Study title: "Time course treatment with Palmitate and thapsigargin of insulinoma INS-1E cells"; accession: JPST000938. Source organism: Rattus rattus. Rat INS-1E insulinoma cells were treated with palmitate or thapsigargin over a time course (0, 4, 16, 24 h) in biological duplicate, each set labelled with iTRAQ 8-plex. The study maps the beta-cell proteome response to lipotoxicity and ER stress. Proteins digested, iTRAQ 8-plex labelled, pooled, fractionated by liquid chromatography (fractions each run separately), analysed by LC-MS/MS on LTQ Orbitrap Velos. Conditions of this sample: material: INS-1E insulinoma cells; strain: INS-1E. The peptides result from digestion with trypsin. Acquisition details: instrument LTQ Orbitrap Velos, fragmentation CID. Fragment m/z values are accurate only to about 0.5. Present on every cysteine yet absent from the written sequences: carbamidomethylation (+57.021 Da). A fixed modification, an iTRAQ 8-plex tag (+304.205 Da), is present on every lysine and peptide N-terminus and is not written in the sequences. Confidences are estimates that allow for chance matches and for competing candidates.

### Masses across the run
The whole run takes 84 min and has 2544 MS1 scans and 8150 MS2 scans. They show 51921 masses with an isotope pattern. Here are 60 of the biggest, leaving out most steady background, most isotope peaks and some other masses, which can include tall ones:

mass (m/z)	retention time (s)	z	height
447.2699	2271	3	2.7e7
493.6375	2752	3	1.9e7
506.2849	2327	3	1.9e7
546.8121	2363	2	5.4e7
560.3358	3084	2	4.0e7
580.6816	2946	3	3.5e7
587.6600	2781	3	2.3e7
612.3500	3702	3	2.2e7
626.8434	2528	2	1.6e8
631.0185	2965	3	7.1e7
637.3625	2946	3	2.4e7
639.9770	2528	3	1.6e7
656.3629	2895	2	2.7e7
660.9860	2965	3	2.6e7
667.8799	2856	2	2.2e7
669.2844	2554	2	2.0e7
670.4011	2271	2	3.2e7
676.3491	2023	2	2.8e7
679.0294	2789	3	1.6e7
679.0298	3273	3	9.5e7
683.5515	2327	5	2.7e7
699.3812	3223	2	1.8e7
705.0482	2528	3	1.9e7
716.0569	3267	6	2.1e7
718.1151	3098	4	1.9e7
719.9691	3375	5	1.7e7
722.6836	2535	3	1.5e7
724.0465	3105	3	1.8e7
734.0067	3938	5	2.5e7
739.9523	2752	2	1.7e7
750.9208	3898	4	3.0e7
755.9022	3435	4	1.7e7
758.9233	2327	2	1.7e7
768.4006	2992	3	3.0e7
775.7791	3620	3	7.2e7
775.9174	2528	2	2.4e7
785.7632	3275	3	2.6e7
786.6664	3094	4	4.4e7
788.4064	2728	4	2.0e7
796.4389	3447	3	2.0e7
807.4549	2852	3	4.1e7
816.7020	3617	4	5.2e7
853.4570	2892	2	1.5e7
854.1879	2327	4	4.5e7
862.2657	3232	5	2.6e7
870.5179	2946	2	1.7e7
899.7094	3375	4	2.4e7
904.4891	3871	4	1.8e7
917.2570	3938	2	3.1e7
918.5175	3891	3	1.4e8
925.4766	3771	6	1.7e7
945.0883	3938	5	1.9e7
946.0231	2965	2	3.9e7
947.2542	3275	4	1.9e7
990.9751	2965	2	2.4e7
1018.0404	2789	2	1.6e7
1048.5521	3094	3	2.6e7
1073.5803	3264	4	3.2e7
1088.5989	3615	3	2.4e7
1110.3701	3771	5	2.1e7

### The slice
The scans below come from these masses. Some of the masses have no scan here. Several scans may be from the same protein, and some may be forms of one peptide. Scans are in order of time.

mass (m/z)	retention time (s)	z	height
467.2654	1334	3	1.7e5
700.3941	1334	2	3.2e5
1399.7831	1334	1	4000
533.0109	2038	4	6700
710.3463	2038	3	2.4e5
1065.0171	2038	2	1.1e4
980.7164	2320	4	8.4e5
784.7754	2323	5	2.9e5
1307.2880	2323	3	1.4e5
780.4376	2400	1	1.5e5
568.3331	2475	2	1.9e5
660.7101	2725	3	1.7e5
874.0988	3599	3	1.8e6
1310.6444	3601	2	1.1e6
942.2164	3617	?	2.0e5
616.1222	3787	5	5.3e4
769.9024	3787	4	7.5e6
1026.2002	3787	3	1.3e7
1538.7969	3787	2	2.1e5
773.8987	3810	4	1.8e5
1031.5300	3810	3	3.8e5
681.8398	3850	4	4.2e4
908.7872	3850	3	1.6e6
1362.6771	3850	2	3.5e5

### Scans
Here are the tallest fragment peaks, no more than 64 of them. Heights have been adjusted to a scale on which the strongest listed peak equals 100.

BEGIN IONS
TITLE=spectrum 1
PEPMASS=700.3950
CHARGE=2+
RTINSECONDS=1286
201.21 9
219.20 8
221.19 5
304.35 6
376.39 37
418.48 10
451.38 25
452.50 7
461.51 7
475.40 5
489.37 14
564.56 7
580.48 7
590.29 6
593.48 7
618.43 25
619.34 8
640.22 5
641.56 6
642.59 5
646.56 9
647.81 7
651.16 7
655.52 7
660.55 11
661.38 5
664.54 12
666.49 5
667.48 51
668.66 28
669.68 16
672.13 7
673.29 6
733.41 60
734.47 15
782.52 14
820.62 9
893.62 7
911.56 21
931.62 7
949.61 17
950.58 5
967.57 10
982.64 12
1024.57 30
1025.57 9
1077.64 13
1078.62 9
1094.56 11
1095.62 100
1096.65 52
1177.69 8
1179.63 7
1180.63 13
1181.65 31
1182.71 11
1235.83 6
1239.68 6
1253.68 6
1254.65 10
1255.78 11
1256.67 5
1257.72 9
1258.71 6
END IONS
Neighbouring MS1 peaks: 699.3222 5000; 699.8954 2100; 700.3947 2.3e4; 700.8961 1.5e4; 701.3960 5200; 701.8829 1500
Rank 1: ALEDSEK - very strong
From: Zinc finger CCCH-type containing 7B (Zc3h7b, A0ABK0L6W0, Rattus norvegicus)
Assignments:
- 376.39: b1
- 451.38: y1
- 452.50: y1 isotope
- 461.51: a2
- 489.37: b2
- 580.48: y2
- 618.43: b3
- 619.34: b3 isotope
- 667.48: y3
- 668.66: y3 isotope
- 733.41: b4
- 734.47: b4 isotope
- 782.52: y4
- 820.62: b5
- 893.62: y5-H2O
- 911.56: y5
- 931.62: b6-H2O
- 949.61: b6
- 950.58: b6 isotope
- 1024.57: y6
- 1025.57: y6 isotope

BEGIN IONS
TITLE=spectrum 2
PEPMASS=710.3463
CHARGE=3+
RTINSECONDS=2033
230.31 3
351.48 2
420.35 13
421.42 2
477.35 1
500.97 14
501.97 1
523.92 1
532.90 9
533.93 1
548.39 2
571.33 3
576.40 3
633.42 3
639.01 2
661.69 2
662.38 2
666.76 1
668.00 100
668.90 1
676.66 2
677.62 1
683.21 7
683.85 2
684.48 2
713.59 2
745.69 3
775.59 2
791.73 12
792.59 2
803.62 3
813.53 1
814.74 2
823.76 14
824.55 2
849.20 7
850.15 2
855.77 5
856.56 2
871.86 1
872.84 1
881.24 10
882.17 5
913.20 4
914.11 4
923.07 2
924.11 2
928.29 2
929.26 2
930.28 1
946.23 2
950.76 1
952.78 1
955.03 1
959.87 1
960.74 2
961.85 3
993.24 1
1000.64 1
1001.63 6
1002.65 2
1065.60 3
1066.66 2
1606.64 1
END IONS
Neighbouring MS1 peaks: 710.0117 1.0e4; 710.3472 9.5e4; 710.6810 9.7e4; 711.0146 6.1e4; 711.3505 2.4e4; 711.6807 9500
Rank 1: DGVGAVM(ox)DSM(ox)ELERQR - very strong
From: Elongation factor G, mitochondrial (Gfm1, Q07803, Rattus norvegicus)
Assignments:
- 230.31: y3++
- 420.35: b1
- 421.42: b1 isotope
- 477.35: b2
- 532.90: y8++
- 571.33: y4-NH3
- 576.40: b3
- 633.42: b4
- 684.48: y5-NH3
- 803.62: b6
- 855.77: y15++
- 1065.60: b8
- 1066.66: b8 isotope

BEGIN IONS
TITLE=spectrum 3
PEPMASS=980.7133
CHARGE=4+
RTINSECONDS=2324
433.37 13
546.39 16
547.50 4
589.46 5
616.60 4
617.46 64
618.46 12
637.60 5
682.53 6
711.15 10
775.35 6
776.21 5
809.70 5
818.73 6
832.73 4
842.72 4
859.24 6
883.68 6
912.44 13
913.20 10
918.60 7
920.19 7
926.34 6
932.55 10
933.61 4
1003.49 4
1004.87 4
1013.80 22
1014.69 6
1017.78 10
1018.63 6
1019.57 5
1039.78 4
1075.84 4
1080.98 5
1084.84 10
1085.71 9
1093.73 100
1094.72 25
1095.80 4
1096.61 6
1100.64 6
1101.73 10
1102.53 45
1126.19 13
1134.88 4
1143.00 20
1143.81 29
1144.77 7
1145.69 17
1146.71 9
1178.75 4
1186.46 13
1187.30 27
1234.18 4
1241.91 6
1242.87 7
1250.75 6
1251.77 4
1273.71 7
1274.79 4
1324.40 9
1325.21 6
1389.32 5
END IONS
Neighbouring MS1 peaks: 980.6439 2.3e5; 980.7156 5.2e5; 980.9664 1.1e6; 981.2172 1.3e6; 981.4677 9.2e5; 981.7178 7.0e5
Rank 1: QLAPGM(ox)VQQM(ox)QSVCSDCNGEGEVINEKDR - very strong
From: DnaJ homolog subfamily A member 2 (Dnaja2, O35824, Rattus norvegicus)
Assignments:
- 433.37: b1
- 546.39: b2
- 547.50: b2 isotope
- 617.46: b3
- 618.46: b3 isotope
- 682.53: y9++
- 711.15: b10++
- 912.44: y13++
- 918.60: b6
- 1013.80: y15++
- 1093.73: y16++
- 1143.00: y17++
- 1145.69: b8
- 1146.71: b8 isotope
- 1186.46: y18++ or b18++
- 1250.75: y19++
- 1273.71: b9
- 1274.79: b9 isotope
- 1324.40: y20++

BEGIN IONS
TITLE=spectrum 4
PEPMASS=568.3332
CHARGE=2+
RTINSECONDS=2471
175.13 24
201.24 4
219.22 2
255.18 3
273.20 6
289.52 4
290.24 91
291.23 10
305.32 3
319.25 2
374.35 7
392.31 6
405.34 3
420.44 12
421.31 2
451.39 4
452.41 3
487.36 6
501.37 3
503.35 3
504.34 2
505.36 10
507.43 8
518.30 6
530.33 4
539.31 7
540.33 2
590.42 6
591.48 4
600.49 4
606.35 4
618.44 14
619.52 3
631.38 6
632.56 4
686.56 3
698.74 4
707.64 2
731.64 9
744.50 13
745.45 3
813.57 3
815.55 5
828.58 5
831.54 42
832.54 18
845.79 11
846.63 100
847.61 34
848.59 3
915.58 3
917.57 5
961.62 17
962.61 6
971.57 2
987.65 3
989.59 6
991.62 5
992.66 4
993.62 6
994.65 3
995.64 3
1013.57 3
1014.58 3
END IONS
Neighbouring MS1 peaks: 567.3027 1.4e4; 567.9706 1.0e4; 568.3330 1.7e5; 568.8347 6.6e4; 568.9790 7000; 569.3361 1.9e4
Rank 1: SLILDDR - weak; alternatively SIILDDR - weak
These differ only by I and L, which have the same mass.
From: E3 ubiquitin-protein ligase TRIM9 (Trim9, Q91ZY8, Rattus norvegicus)
Assignments for the leading candidate:
- 175.13: y1
- 273.20: y2-NH3
- 290.24: y2
- 392.31: b1
- 405.34: y3
- 487.36: b2-H2O
- 501.37: y4-NH3
- 505.36: b2
- 518.30: y4
- 590.42: a3
- 600.49: b3-H2O
- 618.44: b3
- 619.52: b3 isotope
- 631.38: y5
- 731.64: b4
- 744.50: y6
- 745.45: y6 isotope
- 828.58: b5-H2O
- 846.63: b5
- 847.61: b5 isotope
- 961.62: b6
- 962.61: b6 isotope

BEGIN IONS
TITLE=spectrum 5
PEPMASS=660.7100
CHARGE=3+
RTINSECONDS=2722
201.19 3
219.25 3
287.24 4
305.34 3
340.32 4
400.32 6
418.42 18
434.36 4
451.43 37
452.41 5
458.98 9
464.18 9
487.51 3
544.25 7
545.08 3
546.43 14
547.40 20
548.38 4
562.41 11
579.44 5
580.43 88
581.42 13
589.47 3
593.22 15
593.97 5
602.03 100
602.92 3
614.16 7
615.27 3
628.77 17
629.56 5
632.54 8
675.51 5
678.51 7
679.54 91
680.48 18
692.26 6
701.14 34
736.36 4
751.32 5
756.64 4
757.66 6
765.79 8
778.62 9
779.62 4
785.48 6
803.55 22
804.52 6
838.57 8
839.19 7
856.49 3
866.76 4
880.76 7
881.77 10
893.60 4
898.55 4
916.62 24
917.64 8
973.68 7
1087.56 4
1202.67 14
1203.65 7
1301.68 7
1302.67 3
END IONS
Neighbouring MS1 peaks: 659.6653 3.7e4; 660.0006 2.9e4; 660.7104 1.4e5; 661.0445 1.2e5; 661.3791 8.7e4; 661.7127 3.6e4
Rank 1: LQEQLGNDVVEK - very strong
From: Phosphomannomutase (Pmm2, B5DF46, Rattus norvegicus)
Assignments:
- 340.32: y3++
- 418.42: b1
- 434.36: y1-NH3
- 451.43: y1
- 452.41: y1 isotope
- 458.98: b5++
- 487.51: b6++
- 546.43: b2
- 562.41: y2-H2O
- 580.43: y2
- 581.42: y2 isotope
- 589.47: y8++
- 602.03: b8++
- 675.51: b3
- 679.54: y3
- 680.48: y3 isotope
- 701.14: b10++
- 756.64: b11-H2O++
- 765.79: b11++
- 778.62: y4
- 779.62: y4 isotope
- 785.48: b4-H2O
- 803.55: b4
- 804.52: b4 isotope
- 893.60: y5
- 898.55: b5-H2O
- 916.62: b5
- 917.64: b5 isotope
- 973.68: b6
- 1087.56: b7
- 1202.67: b8
- 1203.65: b8 isotope
- 1301.68: b9
- 1302.67: b9 isotope

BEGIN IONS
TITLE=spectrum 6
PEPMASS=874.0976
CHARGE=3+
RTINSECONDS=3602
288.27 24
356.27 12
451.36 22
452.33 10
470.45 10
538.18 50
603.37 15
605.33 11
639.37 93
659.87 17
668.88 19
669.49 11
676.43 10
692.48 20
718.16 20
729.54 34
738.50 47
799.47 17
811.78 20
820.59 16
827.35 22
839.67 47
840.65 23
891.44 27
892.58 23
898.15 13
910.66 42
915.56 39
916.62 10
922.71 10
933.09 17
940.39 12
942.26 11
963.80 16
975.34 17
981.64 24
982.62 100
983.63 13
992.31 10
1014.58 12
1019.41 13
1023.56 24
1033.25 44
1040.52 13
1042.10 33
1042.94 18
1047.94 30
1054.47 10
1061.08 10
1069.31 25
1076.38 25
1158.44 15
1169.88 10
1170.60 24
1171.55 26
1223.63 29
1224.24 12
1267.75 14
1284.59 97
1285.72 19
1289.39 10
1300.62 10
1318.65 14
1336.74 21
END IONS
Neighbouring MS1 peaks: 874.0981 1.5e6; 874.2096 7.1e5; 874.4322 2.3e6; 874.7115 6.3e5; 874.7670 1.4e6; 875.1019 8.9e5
Rank 1: EGNSPSFFNPEEAATVTSYLR - very strong
From: RNA helicase (Mov10, A6K3P8, Rattus norvegicus)
Assignments:
- 288.27: y2
- 451.36: y3
- 538.18: y4
- 605.33: b3
- 639.37: y5
- 668.88: y12++
- 692.48: b4
- 738.50: y6
- 799.47: y14++
- 820.59: b12++
- 839.67: y7
- 840.65: y7 isotope
- 891.44: b14++
- 910.66: y8
- 933.09: b15-H2O++
- 942.26: b15++
- 981.64: y9
- 982.62: b16-H2O++
- 1023.56: b7
- 1033.25: b17-H2O++
- 1042.10: b17++
- 1170.60: b8
- 1223.63: b20++
- 1284.59: b9
- 1285.72: b9 isotope
- 1336.74: y12

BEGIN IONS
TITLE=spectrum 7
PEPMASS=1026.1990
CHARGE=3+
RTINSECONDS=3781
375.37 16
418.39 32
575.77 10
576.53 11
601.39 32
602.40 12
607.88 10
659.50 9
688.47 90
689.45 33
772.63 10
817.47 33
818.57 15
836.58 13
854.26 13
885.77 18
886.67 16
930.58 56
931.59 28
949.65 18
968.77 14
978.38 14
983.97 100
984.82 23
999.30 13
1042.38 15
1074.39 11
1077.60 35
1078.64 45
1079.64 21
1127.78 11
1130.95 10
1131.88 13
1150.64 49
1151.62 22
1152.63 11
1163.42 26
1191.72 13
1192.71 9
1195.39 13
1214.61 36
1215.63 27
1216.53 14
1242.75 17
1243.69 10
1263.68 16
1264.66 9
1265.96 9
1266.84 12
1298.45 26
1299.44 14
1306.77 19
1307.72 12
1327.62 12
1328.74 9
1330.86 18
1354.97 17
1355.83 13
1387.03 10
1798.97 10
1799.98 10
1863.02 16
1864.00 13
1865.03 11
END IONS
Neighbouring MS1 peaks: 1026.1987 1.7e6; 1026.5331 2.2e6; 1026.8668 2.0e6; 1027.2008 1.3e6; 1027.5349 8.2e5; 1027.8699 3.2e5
Rank 1: ITGM(ox)LLEIDNSELLHM(ox)LESPESLR - very strong
From: Polyadenylate-binding protein 1 (Pabpc1, Q9EPH8, Rattus norvegicus)
Assignments:
- 375.37: y3
- 418.39: b1
- 576.53: b3
- 601.39: y5
- 602.40: y5 isotope
- 607.88: y10++
- 688.47: y6
- 689.45: y6 isotope
- 817.47: y7
- 836.58: b5
- 930.58: y8
- 949.65: b6
- 1074.39: b16++
- 1077.60: y9
- 1078.64: b7
- 1079.64: b7 isotope
- 1130.95: b17++
- 1191.72: b8
- 1192.71: b8 isotope
- 1195.39: b18++
- 1214.61: y10
- 1215.63: y10 isotope
- 1306.77: b9
- 1307.72: b9 isotope
- 1327.62: y11
- 1328.74: y11 isotope
- 1863.02: b14
- 1864.00: b14 isotope

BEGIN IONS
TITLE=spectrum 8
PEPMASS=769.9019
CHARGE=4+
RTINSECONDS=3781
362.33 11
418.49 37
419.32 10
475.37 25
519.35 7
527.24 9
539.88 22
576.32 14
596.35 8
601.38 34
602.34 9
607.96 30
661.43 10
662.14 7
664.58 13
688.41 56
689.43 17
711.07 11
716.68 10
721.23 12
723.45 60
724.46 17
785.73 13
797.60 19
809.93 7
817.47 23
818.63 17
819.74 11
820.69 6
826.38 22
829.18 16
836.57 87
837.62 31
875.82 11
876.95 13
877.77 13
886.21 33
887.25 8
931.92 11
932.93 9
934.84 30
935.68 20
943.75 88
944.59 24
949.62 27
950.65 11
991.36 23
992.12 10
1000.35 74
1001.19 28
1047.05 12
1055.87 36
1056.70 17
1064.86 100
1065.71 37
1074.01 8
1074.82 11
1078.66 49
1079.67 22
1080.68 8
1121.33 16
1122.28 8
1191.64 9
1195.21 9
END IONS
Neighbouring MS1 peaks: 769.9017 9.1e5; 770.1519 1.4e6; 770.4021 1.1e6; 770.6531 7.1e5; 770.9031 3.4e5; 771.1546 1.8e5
Same neutral mass as scan 7, in a different charge state and at about the same time. Shared peaks include that scan's b6, b7, b16++, b18++, y5, y6, y7 and y10++.
Rank 1: ITGM(ox)LLEIDNSELLHM(ox)LESPESLR - very strong
From: Polyadenylate-binding protein 1 (Pabpc1, Q9EPH8, Rattus norvegicus)
Assignments:
- 519.35: b2
- 576.32: b3
- 596.35: b8++
- 601.38: y5
- 602.34: y5 isotope
- 607.96: y10++
- 664.58: y11++
- 688.41: y6
- 689.43: y6 isotope
- 721.23: y12++
- 723.45: b4
- 724.46: b4 isotope
- 785.73: y13++ or y20+++
- 809.93: b12-H2O++
- 817.47: y7
- 829.18: y14++
- 836.57: b5
- 837.62: b5 isotope
- 875.82: b13++
- 886.21: y15++
- 943.75: y16++
- 949.62: b6
- 950.65: b6 isotope
- 1000.35: y17++ or b15++
- 1064.86: y18++
- 1074.01: b16++
- 1078.66: b7
- 1079.67: b7 isotope
- 1121.33: y19++
- 1195.21: b18++

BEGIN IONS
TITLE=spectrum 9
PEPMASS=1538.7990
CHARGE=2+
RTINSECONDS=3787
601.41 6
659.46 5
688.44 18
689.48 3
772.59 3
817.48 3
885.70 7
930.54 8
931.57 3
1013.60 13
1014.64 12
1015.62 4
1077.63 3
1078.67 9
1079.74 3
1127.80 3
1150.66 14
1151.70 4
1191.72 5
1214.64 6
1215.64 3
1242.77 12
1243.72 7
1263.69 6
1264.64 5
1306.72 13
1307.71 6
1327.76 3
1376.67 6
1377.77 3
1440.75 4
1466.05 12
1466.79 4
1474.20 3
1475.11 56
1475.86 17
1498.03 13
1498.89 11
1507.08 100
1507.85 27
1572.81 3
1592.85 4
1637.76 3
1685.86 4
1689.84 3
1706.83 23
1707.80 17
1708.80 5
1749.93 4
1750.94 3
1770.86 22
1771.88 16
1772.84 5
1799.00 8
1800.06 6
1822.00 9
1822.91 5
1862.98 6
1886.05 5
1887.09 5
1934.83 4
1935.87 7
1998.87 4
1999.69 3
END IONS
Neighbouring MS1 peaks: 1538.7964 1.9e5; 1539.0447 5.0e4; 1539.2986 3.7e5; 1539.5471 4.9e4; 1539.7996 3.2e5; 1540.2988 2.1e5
Same neutral mass as scan 8, in a different charge state and at about the same time. The peaks in common include that scan's b7, y5, y6 and y7.
Rank 1: ITGM(ox)LLEIDNSELLHM(ox)LESPESLR - very strong
From: Polyadenylate-binding protein 1 (Pabpc1, Q9EPH8, Rattus norvegicus)
Assignments:
- 601.41: y5
- 688.44: y6
- 689.48: y6 isotope
- 817.48: y7
- 930.54: y8
- 1077.63: y9
- 1078.67: b7
- 1079.74: b7 isotope
- 1191.72: b8
- 1214.64: y10
- 1215.64: y10 isotope
- 1306.72: b9
- 1307.71: b9 isotope
- 1327.76: y11
- 1440.75: y12
- 1507.85: b11
- 1749.93: b13
- 1750.94: b13 isotope
- 1770.86: y15
- 1771.88: y15 isotope
- 1862.98: b14
- 1886.05: y16
- 1887.09: y16 isotope

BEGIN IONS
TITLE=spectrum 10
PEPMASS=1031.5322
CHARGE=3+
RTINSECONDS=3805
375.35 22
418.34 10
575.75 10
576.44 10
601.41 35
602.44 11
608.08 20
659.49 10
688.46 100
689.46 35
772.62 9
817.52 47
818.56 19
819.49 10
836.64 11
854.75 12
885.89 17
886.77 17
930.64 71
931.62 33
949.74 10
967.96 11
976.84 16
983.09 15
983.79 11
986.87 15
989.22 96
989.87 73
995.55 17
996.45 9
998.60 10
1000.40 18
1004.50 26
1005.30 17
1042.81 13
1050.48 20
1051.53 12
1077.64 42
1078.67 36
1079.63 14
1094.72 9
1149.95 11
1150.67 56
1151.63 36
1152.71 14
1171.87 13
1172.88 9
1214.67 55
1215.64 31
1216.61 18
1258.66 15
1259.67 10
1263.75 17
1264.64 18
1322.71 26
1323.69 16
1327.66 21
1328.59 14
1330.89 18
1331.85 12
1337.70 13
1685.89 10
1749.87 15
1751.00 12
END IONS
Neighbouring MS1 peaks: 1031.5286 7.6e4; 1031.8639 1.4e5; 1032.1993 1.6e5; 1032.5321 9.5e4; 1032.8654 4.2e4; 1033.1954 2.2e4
Relative to scan 9, this peptide measures about 15.99 Da heavier. The peaks in common include scan 9's y5, y6, y7, y8, y9, y10 and y11. Shifted by that mass: scan 9's b7 to 1094.72, b9 to 1322.71.
Rank 1: ITGM(diox)LLEIDNSELLHM(ox)LESPESLR - strong
From: Polyadenylate-binding protein 1 (Pabpc1, Q9EPH8, Rattus norvegicus)
Assignments:
- 375.35: y3
- 418.34: b1
- 576.44: b3
- 601.41: y5
- 602.44: y5 isotope
- 608.08: y10++
- 688.46: y6
- 689.46: y6 isotope
- 817.52: y7
- 818.56: y7 isotope
- 885.89: y15++
- 930.64: y8
- 931.62: y8 isotope
- 1000.40: y17++ or b15-NH3++
- 1077.64: y9
- 1078.67: y9 isotope
- 1094.72: b7
- 1214.67: y10
- 1215.64: y10 isotope
- 1322.71: b9
- 1323.69: b9 isotope
- 1327.66: y11
- 1328.59: y11 isotope

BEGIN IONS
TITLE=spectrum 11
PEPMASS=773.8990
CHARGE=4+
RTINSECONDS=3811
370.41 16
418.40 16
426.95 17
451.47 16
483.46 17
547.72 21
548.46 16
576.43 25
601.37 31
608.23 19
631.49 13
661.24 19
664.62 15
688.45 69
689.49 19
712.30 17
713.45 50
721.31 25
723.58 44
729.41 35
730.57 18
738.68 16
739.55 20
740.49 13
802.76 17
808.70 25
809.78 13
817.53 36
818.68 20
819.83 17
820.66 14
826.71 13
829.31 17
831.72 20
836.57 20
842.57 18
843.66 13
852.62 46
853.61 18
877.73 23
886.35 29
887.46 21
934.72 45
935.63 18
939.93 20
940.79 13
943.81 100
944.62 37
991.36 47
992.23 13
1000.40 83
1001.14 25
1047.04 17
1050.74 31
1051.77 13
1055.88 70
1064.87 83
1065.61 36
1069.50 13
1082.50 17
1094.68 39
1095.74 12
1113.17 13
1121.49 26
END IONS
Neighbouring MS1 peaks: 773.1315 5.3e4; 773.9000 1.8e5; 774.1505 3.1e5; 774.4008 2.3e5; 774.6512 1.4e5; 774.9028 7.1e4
The same neutral mass as scan 10, in a different charge state and at about the same time. The peaks in common include scan 10's b1, b3, b7, y5, y6 and y7.
Rank 1: ITGM(diox)LLEIDNSELLHM(ox)LESPESLR - moderate; alternatively ITGM(diox)LLEIDNSELLH(ox)MLESPESLR - very weak
The doubt is over which residue is modified.
From: Polyadenylate-binding protein 1 (Pabpc1, Q9EPH8, Rattus norvegicus)
Assignments for the leading candidate:
- 418.40: b1
- 548.46: a3
- 576.43: b3
- 601.37: y5
- 664.62: y11++
- 688.45: y6
- 689.49: y6 isotope
- 739.55: b4
- 817.53: y7
- 818.68: y7 isotope
- 829.31: y14++
- 852.62: b5
- 853.61: b5 isotope
- 943.81: y16++
- 1000.40: y17++
- 1064.87: y18++
- 1094.68: b7
- 1095.74: b7 isotope

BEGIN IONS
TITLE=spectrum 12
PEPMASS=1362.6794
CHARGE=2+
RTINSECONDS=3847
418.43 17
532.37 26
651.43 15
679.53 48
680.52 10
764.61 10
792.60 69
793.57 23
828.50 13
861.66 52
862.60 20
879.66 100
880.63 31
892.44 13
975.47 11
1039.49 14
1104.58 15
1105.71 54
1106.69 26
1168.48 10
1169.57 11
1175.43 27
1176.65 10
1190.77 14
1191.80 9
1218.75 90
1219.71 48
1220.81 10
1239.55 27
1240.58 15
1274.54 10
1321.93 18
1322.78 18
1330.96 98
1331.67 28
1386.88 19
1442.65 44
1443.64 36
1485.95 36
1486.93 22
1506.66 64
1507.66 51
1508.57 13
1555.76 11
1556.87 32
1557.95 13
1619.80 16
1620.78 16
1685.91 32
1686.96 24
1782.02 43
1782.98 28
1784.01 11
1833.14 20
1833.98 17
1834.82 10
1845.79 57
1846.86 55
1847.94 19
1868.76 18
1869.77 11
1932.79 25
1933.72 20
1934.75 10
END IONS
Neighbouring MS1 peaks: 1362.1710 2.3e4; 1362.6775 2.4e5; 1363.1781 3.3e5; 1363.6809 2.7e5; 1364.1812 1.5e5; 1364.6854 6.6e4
Rank 1: LNFLSPELPAVAEFSTNETM(ox)GH - strong; alternatively LNFLSPELPAVAEFSTNETMGH(ox) - very weak
The doubt is over which residue is modified.
From: Trifunctional enzyme subunit beta, mitochondrial (Hadhb, Q60587, Rattus norvegicus)
Assignments for the leading candidate:
- 418.43: b1
- 532.37: b2
- 651.43: a3
- 679.53: b3
- 680.52: b3 isotope
- 764.61: a4
- 792.60: b4
- 793.57: b4 isotope
- 861.66: b5-H2O
- 879.66: b5
- 880.63: b5 isotope
- 892.44: y8
- 1039.49: y9
- 1105.71: b7
- 1106.69: b7 isotope
- 1168.48: y10
- 1190.77: a8
- 1218.75: b8
- 1219.71: b8 isotope
- 1239.55: y11
- 1240.58: y11 isotope
- 1386.88: b10
- 1485.95: b11
- 1486.93: b11 isotope
- 1506.66: y14
- 1507.66: y14 isotope
- 1556.87: b12
- 1557.95: b12 isotope
- 1619.80: y15
- 1620.78: y15 isotope
- 1685.91: b13
- 1686.96: b13 isotope
- 1833.14: b14
- 1833.98: b14 isotope
- 1845.79: y17
- 1846.86: y17 isotope
- 1932.79: y18
- 1933.72: y18 isotope

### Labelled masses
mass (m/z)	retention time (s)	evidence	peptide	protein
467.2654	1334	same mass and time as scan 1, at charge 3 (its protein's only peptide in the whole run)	ALEDSEK	Zc3h7b (rests on one peptide)
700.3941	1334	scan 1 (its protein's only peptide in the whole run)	ALEDSEK	Zc3h7b (rests on one peptide)
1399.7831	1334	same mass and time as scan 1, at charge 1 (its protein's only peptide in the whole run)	ALEDSEK	Zc3h7b (rests on one peptide)
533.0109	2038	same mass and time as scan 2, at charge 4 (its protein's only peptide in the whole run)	DGVGAVM(ox)DSM(ox)ELERQR	Gfm1 (rests on one peptide)
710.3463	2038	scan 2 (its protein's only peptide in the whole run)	DGVGAVM(ox)DSM(ox)ELERQR	Gfm1 (rests on one peptide)
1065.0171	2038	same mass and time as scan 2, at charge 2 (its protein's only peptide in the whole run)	DGVGAVM(ox)DSM(ox)ELERQR	Gfm1 (rests on one peptide)
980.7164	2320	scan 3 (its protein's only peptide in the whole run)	QLAPGM(ox)VQQM(ox)QSVCSDCNGEGEVINEKDR	Dnaja2 (rests on one peptide)
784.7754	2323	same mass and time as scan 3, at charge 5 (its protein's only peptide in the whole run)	QLAPGM(ox)VQQM(ox)QSVCSDCNGEGEVINEKDR	Dnaja2 (rests on one peptide)
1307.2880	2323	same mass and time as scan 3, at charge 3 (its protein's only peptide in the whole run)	QLAPGM(ox)VQQM(ox)QSVCSDCNGEGEVINEKDR	Dnaja2 (rests on one peptide)
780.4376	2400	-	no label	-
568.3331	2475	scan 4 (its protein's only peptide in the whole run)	SLILDDR (I or L uncertain)	Trim9 (rests on one peptide)
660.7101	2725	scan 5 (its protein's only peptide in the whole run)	LQEQLGNDVVEK	Pmm2 (rests on one peptide)
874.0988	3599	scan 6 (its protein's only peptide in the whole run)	EGNSPSFFNPEEAATVTSYLR	Mov10 (rests on one peptide)
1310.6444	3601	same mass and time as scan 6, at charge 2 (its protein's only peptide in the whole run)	EGNSPSFFNPEEAATVTSYLR	Mov10 (rests on one peptide)
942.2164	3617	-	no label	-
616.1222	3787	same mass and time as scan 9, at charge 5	ITGM(ox)LLEIDNSELLHM(ox)LESPESLR	Pabpc1
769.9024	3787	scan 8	ITGM(ox)LLEIDNSELLHM(ox)LESPESLR	Pabpc1
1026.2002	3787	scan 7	ITGM(ox)LLEIDNSELLHM(ox)LESPESLR	Pabpc1
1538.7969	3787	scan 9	ITGM(ox)LLEIDNSELLHM(ox)LESPESLR	Pabpc1
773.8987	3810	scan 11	ITGM(diox)LLEIDNSELLHM(ox)LESPESLR (site uncertain)	Pabpc1
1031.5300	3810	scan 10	ITGM(diox)LLEIDNSELLHM(ox)LESPESLR	Pabpc1
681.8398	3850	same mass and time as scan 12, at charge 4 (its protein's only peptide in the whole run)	LNFLSPELPAVAEFSTNETM(ox)GH (site uncertain)	Hadhb (rests on one peptide)
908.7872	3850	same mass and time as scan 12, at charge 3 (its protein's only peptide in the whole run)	LNFLSPELPAVAEFSTNETM(ox)GH (site uncertain)	Hadhb (rests on one peptide)
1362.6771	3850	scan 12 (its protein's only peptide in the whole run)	LNFLSPELPAVAEFSTNETM(ox)GH (site uncertain)	Hadhb (rests on one peptide)